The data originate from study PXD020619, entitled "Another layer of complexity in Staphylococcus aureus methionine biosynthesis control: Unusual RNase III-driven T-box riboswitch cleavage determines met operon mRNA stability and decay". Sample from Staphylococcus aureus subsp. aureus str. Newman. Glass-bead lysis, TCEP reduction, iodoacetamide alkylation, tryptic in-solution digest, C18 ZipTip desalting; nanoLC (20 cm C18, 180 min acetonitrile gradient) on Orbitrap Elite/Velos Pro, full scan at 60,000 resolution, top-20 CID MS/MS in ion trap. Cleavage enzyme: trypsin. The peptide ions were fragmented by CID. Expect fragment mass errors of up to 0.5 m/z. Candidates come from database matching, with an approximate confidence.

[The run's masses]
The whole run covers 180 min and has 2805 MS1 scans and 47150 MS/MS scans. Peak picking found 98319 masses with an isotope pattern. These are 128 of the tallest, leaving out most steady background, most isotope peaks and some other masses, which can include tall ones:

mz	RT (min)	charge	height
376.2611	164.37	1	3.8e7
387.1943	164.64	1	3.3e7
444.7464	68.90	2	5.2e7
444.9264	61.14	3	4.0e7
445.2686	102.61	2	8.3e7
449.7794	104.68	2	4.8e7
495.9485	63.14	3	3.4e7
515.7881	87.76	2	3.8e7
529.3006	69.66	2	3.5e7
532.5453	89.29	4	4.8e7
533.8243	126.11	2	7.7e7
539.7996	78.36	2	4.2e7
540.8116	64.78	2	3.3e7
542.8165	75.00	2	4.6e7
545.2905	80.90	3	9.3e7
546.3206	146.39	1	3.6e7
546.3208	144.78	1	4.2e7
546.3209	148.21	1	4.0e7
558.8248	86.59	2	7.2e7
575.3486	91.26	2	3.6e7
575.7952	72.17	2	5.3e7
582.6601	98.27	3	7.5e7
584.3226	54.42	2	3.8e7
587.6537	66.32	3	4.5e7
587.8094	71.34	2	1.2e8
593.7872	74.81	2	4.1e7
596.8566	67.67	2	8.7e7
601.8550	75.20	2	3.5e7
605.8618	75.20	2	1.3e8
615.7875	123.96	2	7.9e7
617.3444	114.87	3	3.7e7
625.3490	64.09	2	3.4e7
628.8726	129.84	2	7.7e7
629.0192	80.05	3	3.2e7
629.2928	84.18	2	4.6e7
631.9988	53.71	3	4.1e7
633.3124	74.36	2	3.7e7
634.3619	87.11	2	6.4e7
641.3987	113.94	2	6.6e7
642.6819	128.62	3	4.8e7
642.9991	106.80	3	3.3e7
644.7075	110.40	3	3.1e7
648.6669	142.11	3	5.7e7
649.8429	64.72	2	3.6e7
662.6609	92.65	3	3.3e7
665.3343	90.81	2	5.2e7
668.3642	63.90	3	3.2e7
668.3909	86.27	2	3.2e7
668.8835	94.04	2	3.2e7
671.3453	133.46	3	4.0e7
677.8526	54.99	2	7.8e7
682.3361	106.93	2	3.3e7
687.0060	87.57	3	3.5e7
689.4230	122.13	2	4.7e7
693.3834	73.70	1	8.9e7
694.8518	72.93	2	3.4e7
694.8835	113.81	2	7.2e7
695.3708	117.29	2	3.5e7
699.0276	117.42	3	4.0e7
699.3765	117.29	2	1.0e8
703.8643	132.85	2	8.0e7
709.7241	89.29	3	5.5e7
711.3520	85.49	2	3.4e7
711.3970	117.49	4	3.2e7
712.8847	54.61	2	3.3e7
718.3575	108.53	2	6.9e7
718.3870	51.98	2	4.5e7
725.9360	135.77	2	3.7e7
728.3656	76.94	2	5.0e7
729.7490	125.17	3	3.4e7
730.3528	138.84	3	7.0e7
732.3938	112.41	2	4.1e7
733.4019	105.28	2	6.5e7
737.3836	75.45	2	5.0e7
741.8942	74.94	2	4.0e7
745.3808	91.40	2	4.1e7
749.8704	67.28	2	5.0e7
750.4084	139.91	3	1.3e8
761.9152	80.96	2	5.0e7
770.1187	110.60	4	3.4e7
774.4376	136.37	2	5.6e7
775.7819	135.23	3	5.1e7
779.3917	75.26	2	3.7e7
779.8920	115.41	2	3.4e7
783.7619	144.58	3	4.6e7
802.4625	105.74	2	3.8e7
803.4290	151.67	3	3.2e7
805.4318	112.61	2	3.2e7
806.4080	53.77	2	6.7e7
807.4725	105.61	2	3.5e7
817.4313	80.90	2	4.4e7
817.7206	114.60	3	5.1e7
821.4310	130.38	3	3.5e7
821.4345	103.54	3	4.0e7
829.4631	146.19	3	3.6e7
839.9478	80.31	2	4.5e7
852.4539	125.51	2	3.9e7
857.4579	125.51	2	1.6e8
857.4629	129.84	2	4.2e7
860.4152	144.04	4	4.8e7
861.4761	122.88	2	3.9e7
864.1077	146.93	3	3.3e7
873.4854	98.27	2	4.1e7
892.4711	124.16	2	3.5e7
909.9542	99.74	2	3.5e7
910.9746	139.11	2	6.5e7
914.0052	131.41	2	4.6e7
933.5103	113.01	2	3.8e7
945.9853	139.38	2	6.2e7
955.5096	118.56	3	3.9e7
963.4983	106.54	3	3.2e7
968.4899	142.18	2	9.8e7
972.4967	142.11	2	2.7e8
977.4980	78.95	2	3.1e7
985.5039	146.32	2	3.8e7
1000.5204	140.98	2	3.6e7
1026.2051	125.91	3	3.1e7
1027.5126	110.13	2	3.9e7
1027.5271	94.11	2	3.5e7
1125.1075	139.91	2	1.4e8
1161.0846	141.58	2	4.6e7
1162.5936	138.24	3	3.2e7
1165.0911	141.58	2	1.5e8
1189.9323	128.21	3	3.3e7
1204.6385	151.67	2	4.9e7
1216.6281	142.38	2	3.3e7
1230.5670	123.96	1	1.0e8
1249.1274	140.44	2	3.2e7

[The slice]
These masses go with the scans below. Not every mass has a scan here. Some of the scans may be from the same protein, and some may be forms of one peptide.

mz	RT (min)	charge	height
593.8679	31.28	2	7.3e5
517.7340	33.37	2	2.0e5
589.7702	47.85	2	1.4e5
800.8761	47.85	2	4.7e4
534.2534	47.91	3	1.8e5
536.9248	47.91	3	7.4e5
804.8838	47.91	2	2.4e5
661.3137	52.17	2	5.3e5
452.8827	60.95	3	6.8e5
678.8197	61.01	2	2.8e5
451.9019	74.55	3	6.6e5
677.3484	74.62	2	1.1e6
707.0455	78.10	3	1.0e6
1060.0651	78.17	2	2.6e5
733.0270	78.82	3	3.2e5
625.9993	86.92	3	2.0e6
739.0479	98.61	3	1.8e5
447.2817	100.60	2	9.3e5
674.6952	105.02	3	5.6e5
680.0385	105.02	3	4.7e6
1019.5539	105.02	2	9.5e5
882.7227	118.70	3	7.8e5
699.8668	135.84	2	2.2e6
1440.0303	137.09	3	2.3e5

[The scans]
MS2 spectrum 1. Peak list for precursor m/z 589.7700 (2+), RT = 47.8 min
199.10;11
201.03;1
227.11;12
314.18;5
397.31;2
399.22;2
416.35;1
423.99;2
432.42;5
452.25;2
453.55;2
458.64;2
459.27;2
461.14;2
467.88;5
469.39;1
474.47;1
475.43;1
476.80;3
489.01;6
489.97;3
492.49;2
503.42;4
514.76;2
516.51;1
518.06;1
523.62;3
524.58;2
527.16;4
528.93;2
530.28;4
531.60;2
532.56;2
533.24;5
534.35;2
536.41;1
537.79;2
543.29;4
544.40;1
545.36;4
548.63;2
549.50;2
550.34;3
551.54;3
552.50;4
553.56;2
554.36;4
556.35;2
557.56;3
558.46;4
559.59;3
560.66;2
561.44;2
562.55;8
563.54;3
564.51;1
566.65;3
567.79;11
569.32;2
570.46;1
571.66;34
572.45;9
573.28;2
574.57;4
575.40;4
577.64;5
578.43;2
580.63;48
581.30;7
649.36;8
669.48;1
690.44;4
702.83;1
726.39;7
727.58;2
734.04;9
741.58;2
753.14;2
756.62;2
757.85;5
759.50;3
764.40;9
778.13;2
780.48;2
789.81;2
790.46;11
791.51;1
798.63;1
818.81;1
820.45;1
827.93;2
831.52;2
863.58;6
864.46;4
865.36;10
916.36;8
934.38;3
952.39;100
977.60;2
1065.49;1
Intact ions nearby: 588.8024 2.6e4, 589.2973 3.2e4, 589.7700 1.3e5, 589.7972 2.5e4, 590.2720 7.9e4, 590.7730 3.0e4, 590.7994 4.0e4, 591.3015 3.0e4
Explained peaks:
199.10: a2
227.11: b2
314.18: b3
399.22: y3
530.28: b5
580.63: parent-H2O²⁺
649.36: y5
764.40: y6
865.36: y7
934.38: y8-H2O
952.39: y8
What it could be:
1) LISTDSYEHN, probability 0.99
From: Uncharacterized protein (NWMN_0267, A0A0H3K6P7)

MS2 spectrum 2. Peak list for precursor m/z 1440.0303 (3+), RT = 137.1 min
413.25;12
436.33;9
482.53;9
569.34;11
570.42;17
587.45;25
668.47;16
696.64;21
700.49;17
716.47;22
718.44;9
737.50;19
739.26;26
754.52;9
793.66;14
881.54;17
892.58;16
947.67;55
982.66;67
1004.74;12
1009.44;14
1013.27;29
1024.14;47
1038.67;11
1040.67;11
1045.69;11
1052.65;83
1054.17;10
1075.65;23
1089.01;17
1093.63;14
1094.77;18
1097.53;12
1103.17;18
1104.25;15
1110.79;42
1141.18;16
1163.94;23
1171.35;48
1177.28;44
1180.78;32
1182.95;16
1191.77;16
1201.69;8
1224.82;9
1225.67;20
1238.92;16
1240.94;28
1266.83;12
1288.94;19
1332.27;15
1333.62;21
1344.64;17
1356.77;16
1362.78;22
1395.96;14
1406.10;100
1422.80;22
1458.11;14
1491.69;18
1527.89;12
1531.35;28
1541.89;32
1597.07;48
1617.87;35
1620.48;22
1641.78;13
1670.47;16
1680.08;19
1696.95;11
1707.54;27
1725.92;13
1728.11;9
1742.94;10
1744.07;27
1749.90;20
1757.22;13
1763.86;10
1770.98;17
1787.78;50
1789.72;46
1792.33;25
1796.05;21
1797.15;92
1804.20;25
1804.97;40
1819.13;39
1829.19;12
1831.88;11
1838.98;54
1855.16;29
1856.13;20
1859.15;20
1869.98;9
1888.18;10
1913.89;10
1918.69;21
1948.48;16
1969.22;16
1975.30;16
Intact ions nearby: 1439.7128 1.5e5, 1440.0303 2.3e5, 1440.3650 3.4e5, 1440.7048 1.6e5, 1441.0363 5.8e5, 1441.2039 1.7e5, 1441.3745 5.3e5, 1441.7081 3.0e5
Explained peaks:
436.33: b4
700.49: y6-H2O
718.44: y6
982.66: y8
1093.63: y9-NH3
1110.79: y9
1225.67: y10
1422.80: y12-NH3
1597.07: b14
1804.20: y33²⁺
1855.16: y16
1856.13: y16 13C
What it could be:
1) GK(+8.01)EIYIPLNNDAMENGDLGAINLLTNSDVDQYTDTPSYK(+8.01), probability 0.90
From: Putative formate dehydrogenase SAV2309 (SAV2309, Q931G2) (or a close relative)

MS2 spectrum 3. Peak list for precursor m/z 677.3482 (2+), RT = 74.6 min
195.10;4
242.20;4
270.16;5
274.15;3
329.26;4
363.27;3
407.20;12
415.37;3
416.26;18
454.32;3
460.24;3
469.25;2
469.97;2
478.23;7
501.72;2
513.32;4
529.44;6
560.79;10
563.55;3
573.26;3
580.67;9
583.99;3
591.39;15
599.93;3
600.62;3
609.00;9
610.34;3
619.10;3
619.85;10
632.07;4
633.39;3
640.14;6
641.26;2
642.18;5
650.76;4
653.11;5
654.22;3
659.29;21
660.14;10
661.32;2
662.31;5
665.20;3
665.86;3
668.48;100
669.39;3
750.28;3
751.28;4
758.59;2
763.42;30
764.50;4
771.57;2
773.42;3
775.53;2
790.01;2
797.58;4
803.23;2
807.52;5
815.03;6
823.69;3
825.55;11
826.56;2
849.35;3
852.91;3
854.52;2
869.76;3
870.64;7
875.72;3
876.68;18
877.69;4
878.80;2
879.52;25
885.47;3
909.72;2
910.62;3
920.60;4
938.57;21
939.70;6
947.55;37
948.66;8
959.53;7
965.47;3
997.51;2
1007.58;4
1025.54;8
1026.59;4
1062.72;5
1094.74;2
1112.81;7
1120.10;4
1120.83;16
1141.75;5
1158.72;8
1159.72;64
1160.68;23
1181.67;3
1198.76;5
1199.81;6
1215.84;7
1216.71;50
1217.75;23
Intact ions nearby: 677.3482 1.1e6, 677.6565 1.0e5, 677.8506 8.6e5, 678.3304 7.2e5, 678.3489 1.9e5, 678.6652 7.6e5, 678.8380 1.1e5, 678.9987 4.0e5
Explained peaks:
195.10: b2
242.20: y2
274.15: b3-H2O
329.26: y3
407.20: b4
416.26: y4
460.24: b5-H2O
478.23: b5
529.44: y5
580.67: y11²⁺
591.39: b6
609.00: y12²⁺
659.29: y6-NH3
660.14: y6-NH3 13C
668.48: parent-H2O²⁺
763.42: y7
764.50: y7 13C
807.52: b8-H2O
825.55: b8
826.56: b8 13C
876.68: y8
877.69: y8 13C
920.60: b9-H2O
938.57: b9
939.70: b9 13C
947.55: y9
948.66: y9 13C
1007.58: b10-H2O
1025.54: b10
1026.59: b10 13C
1062.72: y10
1141.75: y11-H2O
1159.72: y11
1160.68: y11 13C
1181.67: b12-H2O
1198.76: y12-H2O
1216.71: y12
1217.75: y12 13C
What it could be:
1) HGPDALSFISSSK(+8.01), probability 0.99
From: a variant or close relative of Putative formate dehydrogenase SAV2309 (SAV2309, Q931G2)

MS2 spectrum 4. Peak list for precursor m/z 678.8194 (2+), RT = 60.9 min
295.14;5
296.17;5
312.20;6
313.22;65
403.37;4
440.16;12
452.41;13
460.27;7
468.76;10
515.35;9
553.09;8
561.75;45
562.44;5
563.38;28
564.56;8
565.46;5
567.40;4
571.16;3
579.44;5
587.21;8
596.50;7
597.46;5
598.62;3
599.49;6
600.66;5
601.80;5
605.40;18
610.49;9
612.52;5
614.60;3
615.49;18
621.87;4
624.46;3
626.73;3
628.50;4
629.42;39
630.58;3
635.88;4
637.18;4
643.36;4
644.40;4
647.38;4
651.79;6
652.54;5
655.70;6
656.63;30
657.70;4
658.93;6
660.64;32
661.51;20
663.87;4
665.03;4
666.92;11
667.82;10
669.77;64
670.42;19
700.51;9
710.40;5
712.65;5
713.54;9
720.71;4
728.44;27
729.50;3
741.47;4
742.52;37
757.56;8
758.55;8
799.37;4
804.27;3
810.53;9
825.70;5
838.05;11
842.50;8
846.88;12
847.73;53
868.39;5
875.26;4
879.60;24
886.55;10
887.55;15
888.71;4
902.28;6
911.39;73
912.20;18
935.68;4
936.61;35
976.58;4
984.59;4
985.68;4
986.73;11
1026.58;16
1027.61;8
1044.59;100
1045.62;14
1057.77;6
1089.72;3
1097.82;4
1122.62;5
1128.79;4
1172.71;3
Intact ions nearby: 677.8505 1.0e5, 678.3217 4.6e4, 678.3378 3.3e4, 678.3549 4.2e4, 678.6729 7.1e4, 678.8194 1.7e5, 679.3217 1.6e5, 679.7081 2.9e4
Explained peaks:
313.22: y2
403.37: b3-H2O
468.76: y8²⁺
515.35: y4
561.75: y9²⁺
605.40: y10²⁺
615.49: b5
629.42: y5
630.58: y5 13C
669.77: parent-H2O²⁺
700.51: a6
710.40: b6-H2O
728.44: b6
729.50: b6 13C
742.52: y6
842.50: b7
879.60: y7
936.61: y8
1026.58: b9-H2O
1044.59: b9
1045.62: b9 13C
1122.62: y9
1172.71: b10
What it could be:
1) FSWGHINSDQR(+10.01), probability 0.99
From: Putative formate dehydrogenase SAV2309 (SAV2309, Q931G2) (or a close relative)

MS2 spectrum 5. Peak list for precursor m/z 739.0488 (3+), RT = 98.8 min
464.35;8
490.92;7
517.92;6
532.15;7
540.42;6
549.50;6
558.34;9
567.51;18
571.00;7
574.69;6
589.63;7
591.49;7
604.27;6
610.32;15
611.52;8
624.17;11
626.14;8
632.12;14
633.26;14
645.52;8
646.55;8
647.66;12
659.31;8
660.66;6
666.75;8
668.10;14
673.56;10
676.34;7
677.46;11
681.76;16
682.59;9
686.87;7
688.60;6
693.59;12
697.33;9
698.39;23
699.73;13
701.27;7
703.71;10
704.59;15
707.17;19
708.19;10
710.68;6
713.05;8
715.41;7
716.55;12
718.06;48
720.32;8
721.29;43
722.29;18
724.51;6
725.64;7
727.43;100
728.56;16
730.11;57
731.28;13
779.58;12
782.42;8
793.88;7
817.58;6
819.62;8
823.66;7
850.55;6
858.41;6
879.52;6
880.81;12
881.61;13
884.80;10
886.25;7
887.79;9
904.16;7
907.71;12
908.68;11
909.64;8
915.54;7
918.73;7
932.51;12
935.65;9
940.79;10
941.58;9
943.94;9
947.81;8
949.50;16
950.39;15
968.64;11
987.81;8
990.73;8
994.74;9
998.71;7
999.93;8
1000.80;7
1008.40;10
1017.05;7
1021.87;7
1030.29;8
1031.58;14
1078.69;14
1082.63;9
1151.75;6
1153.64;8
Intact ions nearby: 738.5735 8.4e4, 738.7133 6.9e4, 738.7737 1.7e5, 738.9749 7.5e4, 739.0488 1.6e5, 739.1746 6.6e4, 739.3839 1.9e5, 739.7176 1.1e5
Explained peaks:
567.51: b10²⁺
668.10: b12²⁺
819.62: b15²⁺
881.61: y7
932.51: b8-NH3
949.50: b8 or b17²⁺
968.64: y8
1082.63: y9
1153.64: y10
What it could be:
1) QLDK(+8.01)PEVMIANSSSEFLYK(+8.01), probability 0.40
2) none of these, probability 0.60
From: Uncharacterized protein (NWMN_0267, A0A0H3K6P7), if the peptide is right

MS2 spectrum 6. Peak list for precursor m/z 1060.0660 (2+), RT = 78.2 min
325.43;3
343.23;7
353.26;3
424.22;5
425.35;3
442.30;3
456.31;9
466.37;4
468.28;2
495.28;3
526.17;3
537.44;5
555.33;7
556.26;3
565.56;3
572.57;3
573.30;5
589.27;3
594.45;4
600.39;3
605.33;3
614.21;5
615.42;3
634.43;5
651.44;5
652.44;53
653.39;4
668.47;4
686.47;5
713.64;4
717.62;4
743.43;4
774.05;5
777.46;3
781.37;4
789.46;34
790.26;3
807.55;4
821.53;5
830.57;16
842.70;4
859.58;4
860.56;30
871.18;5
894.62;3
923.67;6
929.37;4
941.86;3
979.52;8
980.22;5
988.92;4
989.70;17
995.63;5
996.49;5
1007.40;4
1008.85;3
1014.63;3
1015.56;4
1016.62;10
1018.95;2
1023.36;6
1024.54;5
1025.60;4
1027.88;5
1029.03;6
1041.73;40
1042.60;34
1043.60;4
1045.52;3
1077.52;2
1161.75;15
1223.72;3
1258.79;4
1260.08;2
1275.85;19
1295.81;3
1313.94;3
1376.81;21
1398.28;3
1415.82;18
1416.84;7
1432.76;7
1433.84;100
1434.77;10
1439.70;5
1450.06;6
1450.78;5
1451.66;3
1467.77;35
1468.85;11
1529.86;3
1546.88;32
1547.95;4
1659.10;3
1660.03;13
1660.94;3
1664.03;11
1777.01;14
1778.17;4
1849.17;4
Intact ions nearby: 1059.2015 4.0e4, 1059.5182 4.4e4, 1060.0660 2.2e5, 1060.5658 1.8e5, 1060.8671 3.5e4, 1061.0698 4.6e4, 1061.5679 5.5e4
Explained peaks:
442.30: b5-H2O
456.31: y4
537.44: y5-H2O
573.30: b6
634.43: y6-H2O
652.44: y6
653.39: y6 13C
668.47: b7-H2O
686.47: b7
743.43: b8
789.46: y7
790.26: y7 13C
830.57: y16²⁺
860.56: y8
923.67: y18²⁺
989.70: y9
1161.75: y11
1258.79: y12-NH3
1275.85: y12
1376.81: y13
1415.82: y14-H2O
1433.84: y14
1434.77: y14 13C
1450.78: b15-NH3
1451.66: b15-NH3 13C
1467.77: b15
1468.85: b15 13C
1529.86: y15-NH3
1546.88: y15
1660.03: y16
1660.94: y16 13C
1664.03: b17
1777.01: b18
1778.17: b18 13C
What it could be:
1) AAMSVLIGTNTAEAHPVIASR(+10.01), probability 0.99
From: Putative formate dehydrogenase SAV2309 (SAV2309, Q931G2) (or a close relative)

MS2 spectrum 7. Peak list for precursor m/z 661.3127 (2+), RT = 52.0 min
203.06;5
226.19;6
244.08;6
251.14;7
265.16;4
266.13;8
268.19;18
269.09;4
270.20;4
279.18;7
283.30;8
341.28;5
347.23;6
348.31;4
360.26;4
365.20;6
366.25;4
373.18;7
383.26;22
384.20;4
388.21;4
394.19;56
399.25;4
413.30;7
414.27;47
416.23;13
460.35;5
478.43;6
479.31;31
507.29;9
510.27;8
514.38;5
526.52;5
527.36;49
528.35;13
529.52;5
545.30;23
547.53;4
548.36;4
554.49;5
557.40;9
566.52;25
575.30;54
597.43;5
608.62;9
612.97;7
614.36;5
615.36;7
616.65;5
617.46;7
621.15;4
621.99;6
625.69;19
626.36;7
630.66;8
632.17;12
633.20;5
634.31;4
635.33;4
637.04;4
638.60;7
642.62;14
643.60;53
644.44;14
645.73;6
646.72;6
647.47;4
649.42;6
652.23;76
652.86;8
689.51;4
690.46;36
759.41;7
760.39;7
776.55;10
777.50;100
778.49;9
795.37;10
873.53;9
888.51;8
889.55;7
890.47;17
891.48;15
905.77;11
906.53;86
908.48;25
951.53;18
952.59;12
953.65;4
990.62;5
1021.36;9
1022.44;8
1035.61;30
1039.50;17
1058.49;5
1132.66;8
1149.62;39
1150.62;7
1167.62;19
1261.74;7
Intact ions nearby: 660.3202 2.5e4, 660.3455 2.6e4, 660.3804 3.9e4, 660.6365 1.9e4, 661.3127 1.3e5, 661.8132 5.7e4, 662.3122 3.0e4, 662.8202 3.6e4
Explained peaks:
270.20: b3-NH3
283.30: y2
388.21: a4
399.25: b4-NH3
414.27: y3
416.23: b4
527.36: y4
528.35: y4 13C
545.30: b5
566.52: y9-H2O²⁺
575.30: y9²⁺
614.36: b6-H2O
615.36: b6-NH3
652.23: parent-H2O²⁺
690.46: y5
759.41: y6-H2O
777.50: y6
778.49: y6 13C
795.37: b7
888.51: y7-H2O
890.47: b8-H2O
906.53: y7
908.48: b8
1035.61: y8
1039.50: b9
1132.66: y9-NH3
1149.62: y9
1167.62: b10
What it could be:
1) ATNEESYLMQK(+8.01), probability 0.99
From: Putative formate dehydrogenase SAV2309 (SAV2309, Q931G2) (or a close relative)

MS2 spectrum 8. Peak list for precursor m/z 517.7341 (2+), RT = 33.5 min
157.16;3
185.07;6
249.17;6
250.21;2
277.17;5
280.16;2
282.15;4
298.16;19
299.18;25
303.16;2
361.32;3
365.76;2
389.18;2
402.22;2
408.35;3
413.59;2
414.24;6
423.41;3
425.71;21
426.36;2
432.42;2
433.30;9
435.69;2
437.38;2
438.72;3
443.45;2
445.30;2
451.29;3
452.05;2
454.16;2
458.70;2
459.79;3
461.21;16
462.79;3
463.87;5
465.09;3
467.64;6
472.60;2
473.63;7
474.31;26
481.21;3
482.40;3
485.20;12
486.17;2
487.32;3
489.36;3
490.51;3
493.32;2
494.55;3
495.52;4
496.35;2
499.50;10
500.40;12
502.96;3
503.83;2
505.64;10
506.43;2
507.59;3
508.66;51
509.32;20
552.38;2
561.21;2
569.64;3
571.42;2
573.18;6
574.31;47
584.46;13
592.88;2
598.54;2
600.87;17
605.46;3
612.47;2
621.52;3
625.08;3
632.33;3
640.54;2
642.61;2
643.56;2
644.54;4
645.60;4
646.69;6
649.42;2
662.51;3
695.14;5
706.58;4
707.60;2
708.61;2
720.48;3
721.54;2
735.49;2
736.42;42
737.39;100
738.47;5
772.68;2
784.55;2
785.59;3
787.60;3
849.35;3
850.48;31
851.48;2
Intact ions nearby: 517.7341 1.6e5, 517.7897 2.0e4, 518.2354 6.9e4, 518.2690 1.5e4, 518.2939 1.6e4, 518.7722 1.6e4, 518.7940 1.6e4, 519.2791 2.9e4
Explained peaks:
157.16: a2
280.16: b3-H2O
298.16: b3
299.18: y2
414.24: y3
425.71: y6²⁺
433.30: a4
461.21: b4
474.31: y7²⁺
508.66: parent-H2O²⁺
574.31: y4
736.42: b6
737.39: y5
738.47: y5 13C
850.48: y6
851.48: y6 13C
What it could be:
1) SPIYC(+57.02)DNR(+10.01), probability 0.99
From: Orotate phosphoribosyltransferase (pyrE, P65916)

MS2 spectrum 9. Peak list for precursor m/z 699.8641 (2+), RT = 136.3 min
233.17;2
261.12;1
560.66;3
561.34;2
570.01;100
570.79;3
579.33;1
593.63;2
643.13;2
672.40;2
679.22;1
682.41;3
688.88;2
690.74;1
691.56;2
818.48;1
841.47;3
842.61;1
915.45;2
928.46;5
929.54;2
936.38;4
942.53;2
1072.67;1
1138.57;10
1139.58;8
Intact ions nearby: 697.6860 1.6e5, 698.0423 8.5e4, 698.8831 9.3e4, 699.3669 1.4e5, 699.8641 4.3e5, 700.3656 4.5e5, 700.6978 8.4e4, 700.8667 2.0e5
Explained peaks:
233.17: a2
561.34: y4-H2O
570.01: y9²⁺
579.33: y4
841.47: y6
842.61: y6 13C
928.46: y7
929.54: y7 13C
1138.57: y9
1139.58: y9 13C
What it could be:
1) LFPLSFDNYFK(+8.01), probability 0.99
From: Putative formate dehydrogenase SAV2309 (SAV2309, Q931G2) (or a close relative)

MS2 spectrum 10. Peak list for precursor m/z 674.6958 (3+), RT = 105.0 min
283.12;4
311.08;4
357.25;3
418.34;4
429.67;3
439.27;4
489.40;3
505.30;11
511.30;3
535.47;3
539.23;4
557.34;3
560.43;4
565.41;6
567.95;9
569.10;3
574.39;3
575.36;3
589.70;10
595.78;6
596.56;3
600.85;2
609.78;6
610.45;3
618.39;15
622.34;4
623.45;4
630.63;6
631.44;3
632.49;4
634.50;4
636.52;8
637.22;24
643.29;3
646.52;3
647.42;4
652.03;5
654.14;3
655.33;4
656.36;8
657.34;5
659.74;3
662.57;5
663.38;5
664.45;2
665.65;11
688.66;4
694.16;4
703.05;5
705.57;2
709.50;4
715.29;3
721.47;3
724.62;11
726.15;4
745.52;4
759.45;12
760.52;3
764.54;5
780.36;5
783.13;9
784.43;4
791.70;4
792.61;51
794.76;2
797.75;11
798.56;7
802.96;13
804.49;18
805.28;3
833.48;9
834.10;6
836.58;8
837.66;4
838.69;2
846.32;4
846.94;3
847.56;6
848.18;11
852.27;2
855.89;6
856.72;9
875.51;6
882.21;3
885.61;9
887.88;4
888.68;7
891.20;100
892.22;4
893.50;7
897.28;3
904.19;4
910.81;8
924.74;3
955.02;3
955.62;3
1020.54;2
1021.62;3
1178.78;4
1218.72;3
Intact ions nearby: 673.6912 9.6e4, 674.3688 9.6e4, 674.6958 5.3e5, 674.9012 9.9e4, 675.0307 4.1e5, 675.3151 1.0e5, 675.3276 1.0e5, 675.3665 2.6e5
Explained peaks:
311.08: b2
418.34: y4
439.27: b3
505.30: y5
618.39: y6
759.45: b13²⁺
792.61: y15²⁺
802.96: b14²⁺
804.49: y7
856.72: y16²⁺
875.51: y8
1218.72: b11
What it could be:
1) FYQPKPGTDLAWLSAVTK, probability 0.99
From: Putative formate dehydrogenase SAV2309 (SAV2309, Q931G2) (or a close relative)

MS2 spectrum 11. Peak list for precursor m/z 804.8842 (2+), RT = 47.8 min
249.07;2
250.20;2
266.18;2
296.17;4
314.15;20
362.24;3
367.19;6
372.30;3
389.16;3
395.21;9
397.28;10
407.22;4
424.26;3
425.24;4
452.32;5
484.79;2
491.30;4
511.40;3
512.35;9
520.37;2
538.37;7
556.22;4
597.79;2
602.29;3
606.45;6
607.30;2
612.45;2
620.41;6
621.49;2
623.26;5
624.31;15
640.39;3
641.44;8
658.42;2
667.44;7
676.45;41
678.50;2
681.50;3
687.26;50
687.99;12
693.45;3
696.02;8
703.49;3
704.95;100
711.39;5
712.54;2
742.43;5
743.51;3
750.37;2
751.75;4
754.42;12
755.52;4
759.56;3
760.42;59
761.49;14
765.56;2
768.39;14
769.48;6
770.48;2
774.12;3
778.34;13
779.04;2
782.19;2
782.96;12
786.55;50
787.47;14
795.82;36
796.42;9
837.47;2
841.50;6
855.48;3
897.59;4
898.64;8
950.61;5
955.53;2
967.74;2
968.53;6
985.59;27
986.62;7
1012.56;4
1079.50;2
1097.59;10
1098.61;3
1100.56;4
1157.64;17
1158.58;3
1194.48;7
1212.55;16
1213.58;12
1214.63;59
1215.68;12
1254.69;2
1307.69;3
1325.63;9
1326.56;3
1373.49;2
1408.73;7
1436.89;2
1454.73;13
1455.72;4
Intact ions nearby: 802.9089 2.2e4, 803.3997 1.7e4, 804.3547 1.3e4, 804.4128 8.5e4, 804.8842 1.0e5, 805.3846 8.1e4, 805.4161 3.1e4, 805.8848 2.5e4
Explained peaks:
266.18: y2-H2O
367.19: a4
395.21: b4
397.28: y3
424.26: a5
452.32: b5
491.30: b6-H2O
512.35: y4
624.31: b7
641.44: y5
676.45: y13²⁺
693.45: b8-H2O
704.95: y14²⁺
711.39: b8
712.54: b8 13C
750.37: b9-H2O
754.42: y6
755.52: y6 13C
768.39: b9
769.48: b9 13C
795.82: parent-H2O²⁺
837.47: b10-H2O
841.50: y7
855.48: b10
985.59: y9
986.62: y9 13C
1079.50: b12-H2O
1097.59: b12
1098.61: b12 13C
1100.56: y10
1157.64: y11
1158.58: y11 13C
1194.48: b13-H2O
1212.55: b13
1213.58: b13 13C
1214.63: y12
1215.68: y12 13C
1307.69: b14-H2O
1325.63: b14
1326.56: b14 13C
1408.73: y14
1454.73: b15
1455.72: b15 13C
What it could be:
1) TVGHGGDSGSIEDLEK(+8.01), probability 0.99
From: Putative formate dehydrogenase SAV2309 (SAV2309, Q931G2) (or a close relative)

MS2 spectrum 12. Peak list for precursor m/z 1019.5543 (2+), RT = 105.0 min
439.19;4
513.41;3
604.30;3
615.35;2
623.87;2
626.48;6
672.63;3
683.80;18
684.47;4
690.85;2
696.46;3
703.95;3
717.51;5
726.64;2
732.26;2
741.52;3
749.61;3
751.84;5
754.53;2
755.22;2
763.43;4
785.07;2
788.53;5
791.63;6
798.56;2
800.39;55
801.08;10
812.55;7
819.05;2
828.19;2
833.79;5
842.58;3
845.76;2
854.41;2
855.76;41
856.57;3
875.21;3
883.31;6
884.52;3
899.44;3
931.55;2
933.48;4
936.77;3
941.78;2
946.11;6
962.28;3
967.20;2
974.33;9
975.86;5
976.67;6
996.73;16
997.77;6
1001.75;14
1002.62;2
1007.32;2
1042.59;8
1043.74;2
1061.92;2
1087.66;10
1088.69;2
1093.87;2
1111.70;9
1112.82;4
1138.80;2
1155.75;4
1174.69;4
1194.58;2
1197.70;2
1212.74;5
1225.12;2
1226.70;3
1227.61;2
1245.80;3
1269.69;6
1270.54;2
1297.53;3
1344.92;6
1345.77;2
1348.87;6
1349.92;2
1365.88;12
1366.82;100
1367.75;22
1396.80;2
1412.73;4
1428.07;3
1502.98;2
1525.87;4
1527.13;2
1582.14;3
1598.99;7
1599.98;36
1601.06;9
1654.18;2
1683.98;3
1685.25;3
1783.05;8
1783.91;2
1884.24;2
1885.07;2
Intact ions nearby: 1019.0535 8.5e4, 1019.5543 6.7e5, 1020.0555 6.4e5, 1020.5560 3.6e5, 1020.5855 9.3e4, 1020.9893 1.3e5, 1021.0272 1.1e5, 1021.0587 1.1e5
Explained peaks:
439.19: b3
513.41: y5
626.48: y6
683.80: y13²⁺
741.52: a6
798.56: a7
800.39: y15²⁺
812.55: y7
855.76: y16-H2O²⁺
946.11: y17²⁺
996.73: y9
997.77: y9 13C
1042.59: b9
1043.74: b9 13C
1111.70: y10
1112.82: y10 13C
1155.75: b10
1212.74: y11
1226.70: b11
1227.61: b11 13C
1269.69: y12
1270.54: y12 13C
1348.87: y13-H2O
1349.92: y13-H2O 13C
1366.82: y13
1367.75: y13 13C
1412.73: b12
1502.98: y14
1525.87: b13
1599.98: y15
1601.06: y15 13C
1683.98: b15
1783.05: b16
1783.91: b16 13C
What it could be:
1) FYQPK(+8.01)PGTDLAWLSAVTK(+8.01), probability 0.99
From: Putative formate dehydrogenase SAV2309 (SAV2309, Q931G2) (or a close relative)

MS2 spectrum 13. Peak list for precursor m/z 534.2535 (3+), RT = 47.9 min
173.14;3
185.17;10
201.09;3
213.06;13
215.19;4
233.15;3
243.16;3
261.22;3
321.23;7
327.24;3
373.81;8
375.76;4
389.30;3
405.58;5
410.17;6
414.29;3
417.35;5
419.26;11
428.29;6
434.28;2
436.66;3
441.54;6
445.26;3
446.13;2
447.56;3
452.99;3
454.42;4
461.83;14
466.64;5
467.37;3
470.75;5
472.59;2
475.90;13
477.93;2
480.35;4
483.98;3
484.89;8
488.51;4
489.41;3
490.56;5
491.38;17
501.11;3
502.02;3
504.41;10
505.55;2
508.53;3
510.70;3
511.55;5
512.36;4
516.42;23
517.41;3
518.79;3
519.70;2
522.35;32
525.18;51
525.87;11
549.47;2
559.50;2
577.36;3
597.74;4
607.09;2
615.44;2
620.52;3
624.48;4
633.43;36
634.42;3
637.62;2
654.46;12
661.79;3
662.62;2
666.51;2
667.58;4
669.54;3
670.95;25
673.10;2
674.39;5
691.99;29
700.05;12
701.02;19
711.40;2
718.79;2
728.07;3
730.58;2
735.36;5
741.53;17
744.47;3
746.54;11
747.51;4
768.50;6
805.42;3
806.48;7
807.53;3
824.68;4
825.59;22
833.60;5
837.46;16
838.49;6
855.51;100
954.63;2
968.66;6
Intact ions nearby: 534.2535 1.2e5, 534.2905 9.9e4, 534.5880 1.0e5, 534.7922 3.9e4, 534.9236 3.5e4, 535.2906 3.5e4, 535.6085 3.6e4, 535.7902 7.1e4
Compared with scan 11, this peptide measures about 8.02 Da lighter. Recurring here: scan 11's b7, b8, b9 and b10. Shifted by that mass: that scan's y3 to 389.30, y4 to 504.41, y5 to 633.43, y6 to 746.54, y7 to 833.60.
Explained peaks:
389.30: y3
419.26: b10-H2O²⁺
475.90: b11-H2O²⁺
491.38: b6-H2O
504.41: y4
505.55: y4 13C
624.48: b7
633.43: y5
634.42: y5 13C
654.46: b14-H2O²⁺
691.99: y14-H2O²⁺
701.02: y14²⁺
711.40: b8
741.53: y15-H2O²⁺
746.54: y6
747.51: y6 13C
768.50: b9
833.60: y7
837.46: b10-H2O
838.49: b10-H2O 13C
855.51: b10
968.66: b11
What it could be:
1) TVGHGGDSGSIEDLEK, probability 0.99
From: Putative formate dehydrogenase SAV2309 (SAV2309, Q931G2) (or a close relative)

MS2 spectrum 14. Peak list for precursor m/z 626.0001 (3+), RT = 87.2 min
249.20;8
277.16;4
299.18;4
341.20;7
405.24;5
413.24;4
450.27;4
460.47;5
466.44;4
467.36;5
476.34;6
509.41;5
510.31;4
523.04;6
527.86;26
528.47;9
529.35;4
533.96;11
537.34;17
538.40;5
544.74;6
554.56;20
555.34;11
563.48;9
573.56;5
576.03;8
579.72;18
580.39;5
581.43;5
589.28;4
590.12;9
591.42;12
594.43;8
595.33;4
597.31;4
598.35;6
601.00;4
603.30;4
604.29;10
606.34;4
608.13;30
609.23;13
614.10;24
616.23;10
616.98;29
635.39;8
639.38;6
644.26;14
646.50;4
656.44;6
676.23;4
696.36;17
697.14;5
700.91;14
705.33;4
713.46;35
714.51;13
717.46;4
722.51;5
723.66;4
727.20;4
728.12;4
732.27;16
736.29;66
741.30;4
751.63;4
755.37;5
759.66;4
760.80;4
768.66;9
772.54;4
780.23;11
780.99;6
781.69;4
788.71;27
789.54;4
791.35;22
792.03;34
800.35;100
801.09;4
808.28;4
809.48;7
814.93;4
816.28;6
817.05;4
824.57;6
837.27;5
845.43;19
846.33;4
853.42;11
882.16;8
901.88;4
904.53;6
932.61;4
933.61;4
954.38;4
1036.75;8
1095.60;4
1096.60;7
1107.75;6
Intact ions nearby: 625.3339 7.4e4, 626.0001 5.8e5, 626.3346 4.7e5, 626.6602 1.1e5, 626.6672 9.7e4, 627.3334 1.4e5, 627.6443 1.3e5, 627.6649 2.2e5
Explained peaks:
249.20: a2
341.20: y2
405.24: b3
476.34: b4
533.96: y14³⁺
579.72: y10²⁺
589.28: b5
644.26: y11²⁺
700.91: y12²⁺
736.29: y13²⁺
768.66: b14²⁺
800.35: y14²⁺
882.16: y15²⁺
What it could be:
1) LYQALEPLGDSK(+8.01)PDWK(+8.01), probability 0.99
From: Putative formate dehydrogenase SAV2309 (SAV2309, Q931G2) (or a close relative)

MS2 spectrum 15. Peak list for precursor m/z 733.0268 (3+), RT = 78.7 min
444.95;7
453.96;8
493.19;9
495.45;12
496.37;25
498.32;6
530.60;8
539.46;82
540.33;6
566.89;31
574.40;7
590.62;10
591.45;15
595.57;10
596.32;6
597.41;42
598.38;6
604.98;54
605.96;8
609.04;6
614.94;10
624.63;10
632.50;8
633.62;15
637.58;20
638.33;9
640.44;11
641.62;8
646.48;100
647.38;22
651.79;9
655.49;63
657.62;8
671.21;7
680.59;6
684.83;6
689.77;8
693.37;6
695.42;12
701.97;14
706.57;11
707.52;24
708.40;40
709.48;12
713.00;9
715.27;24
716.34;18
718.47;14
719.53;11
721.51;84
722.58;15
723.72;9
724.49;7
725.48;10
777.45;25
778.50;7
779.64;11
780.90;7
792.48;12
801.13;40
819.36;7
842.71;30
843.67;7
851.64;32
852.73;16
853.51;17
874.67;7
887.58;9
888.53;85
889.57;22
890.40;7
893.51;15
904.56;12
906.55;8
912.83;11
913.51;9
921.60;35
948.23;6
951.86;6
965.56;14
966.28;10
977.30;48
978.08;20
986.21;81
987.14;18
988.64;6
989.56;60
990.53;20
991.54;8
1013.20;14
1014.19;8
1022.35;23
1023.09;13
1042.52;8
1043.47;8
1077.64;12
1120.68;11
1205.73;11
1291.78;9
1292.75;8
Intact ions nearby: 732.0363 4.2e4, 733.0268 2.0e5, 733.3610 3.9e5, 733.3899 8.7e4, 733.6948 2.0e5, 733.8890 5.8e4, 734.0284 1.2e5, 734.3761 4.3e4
Explained peaks:
453.96: b7²⁺
495.45: y8²⁺
496.37: y4
539.46: b9²⁺
597.41: y5
598.38: y5 13C
604.98: b10²⁺
640.44: b5
646.48: y11²⁺
655.49: b11²⁺
708.40: y6-NH3
709.48: y6-NH3 13C
725.48: y6
777.45: b6
778.50: b6 13C
779.64: y13²⁺
801.13: b13²⁺
851.64: b14²⁺
888.53: y7
889.57: y7 13C
906.55: b7
921.60: y15²⁺
965.56: b16²⁺
986.21: y16²⁺
989.56: y8
990.53: y8 13C
1013.20: b17-H2O²⁺
1022.35: b17²⁺
1042.52: y17²⁺
1077.64: b9
1120.68: y9
What it could be:
1) LLEHFHEGNMTYQTPMIK(+8.01), probability 0.50
2) LLEHFHEGNMTYQTPMLK(+8.01), probability 0.50
The I/L forms fit the peaks equally well.
From: Putative formate dehydrogenase SAV2309 (SAV2309, Q931G2) (or a close relative)

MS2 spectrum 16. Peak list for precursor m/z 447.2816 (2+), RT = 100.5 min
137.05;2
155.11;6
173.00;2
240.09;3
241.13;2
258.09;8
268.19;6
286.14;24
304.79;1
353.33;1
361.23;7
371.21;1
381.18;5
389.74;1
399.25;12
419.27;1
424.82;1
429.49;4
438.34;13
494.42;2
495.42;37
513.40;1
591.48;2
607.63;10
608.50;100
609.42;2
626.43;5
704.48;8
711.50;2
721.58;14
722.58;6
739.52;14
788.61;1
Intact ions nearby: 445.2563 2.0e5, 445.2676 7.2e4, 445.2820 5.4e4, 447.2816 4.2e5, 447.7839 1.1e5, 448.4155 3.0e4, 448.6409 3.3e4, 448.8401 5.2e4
Explained peaks:
137.05: y1-H2O
173.00: b2
258.09: a3
286.14: b3
361.23: y6²⁺
399.25: b4
438.34: parent-H2O²⁺
495.42: y4
608.50: y5
626.43: b6
704.48: y6-NH3
721.58: y6
739.52: b7
What it could be:
1) DGLINLIK(+8.01), probability 0.50
2) DGLINIIK(+8.01), probability 0.50
The I/L forms fit the peaks equally well.
From: Orotate phosphoribosyltransferase (pyrE, P65916)

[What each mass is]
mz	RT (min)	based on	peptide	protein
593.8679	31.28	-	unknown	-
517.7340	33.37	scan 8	SPIYC(+57.02)DNR(+10.01)	pyrE
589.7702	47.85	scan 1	LISTDSYEHN	Uncharacterized protein (A0A0H3K6P7)
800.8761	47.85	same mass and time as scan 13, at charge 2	TVGHGGDSGSIEDLEK	SAV2309 (or a close relative)
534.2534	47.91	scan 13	TVGHGGDSGSIEDLEK	SAV2309 (or a close relative)
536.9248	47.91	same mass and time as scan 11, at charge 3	TVGHGGDSGSIEDLEK(+8.01)	SAV2309 (or a close relative)
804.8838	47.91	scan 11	TVGHGGDSGSIEDLEK(+8.01)	SAV2309 (or a close relative)
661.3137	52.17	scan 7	ATNEESYLMQK(+8.01)	SAV2309 (or a close relative)
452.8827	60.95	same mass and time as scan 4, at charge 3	FSWGHINSDQR(+10.01)	SAV2309 (or a close relative)
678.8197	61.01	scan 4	FSWGHINSDQR(+10.01)	SAV2309 (or a close relative)
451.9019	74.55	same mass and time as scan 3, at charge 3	HGPDALSFISSSK(+8.01)	a variant or close relative of SAV2309
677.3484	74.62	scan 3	HGPDALSFISSSK(+8.01)	a variant or close relative of SAV2309
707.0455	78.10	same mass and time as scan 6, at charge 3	AAMSVLIGTNTAEAHPVIASR(+10.01)	SAV2309 (or a close relative)
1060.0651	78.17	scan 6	AAMSVLIGTNTAEAHPVIASR(+10.01)	SAV2309 (or a close relative)
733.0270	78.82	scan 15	LLEHFHEGNMTYQTPMIK(+8.01) (I or L uncertain)	SAV2309 (or a close relative)
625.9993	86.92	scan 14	LYQALEPLGDSK(+8.01)PDWK(+8.01)	SAV2309 (or a close relative)
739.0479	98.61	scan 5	QLDK(+8.01)PEVMIANSSSEFLYK(+8.01) (only a guess)	Uncharacterized protein (A0A0H3K6P7), if the peptide is right
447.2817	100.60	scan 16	DGLINLIK(+8.01) (I or L uncertain)	pyrE
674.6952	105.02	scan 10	FYQPKPGTDLAWLSAVTK	SAV2309 (or a close relative)
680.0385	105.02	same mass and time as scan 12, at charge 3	FYQPK(+8.01)PGTDLAWLSAVTK(+8.01)	SAV2309 (or a close relative)
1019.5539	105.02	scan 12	FYQPK(+8.01)PGTDLAWLSAVTK(+8.01)	SAV2309 (or a close relative)
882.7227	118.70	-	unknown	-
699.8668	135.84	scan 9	LFPLSFDNYFK(+8.01)	SAV2309 (or a close relative)
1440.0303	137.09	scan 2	GK(+8.01)EIYIPLNNDAMENGDLGAINLLTNSDVDQYTDTPSYK(+8.01)	SAV2309 (or a close relative)

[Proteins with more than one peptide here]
- Scans 2, 3, 4, 6, 7, 9, 10, 11, 12, 13, 14 and 15: 10 peptides of Putative formate dehydrogenase SAV2309 (SAV2309, Q931G2) or of its close relatives.
- Scans 8 and 16: 2 peptides of Orotate phosphoribosyltransferase (pyrE, P65916). These scans cover residues 31-38 and 52-59 of its 203 residues.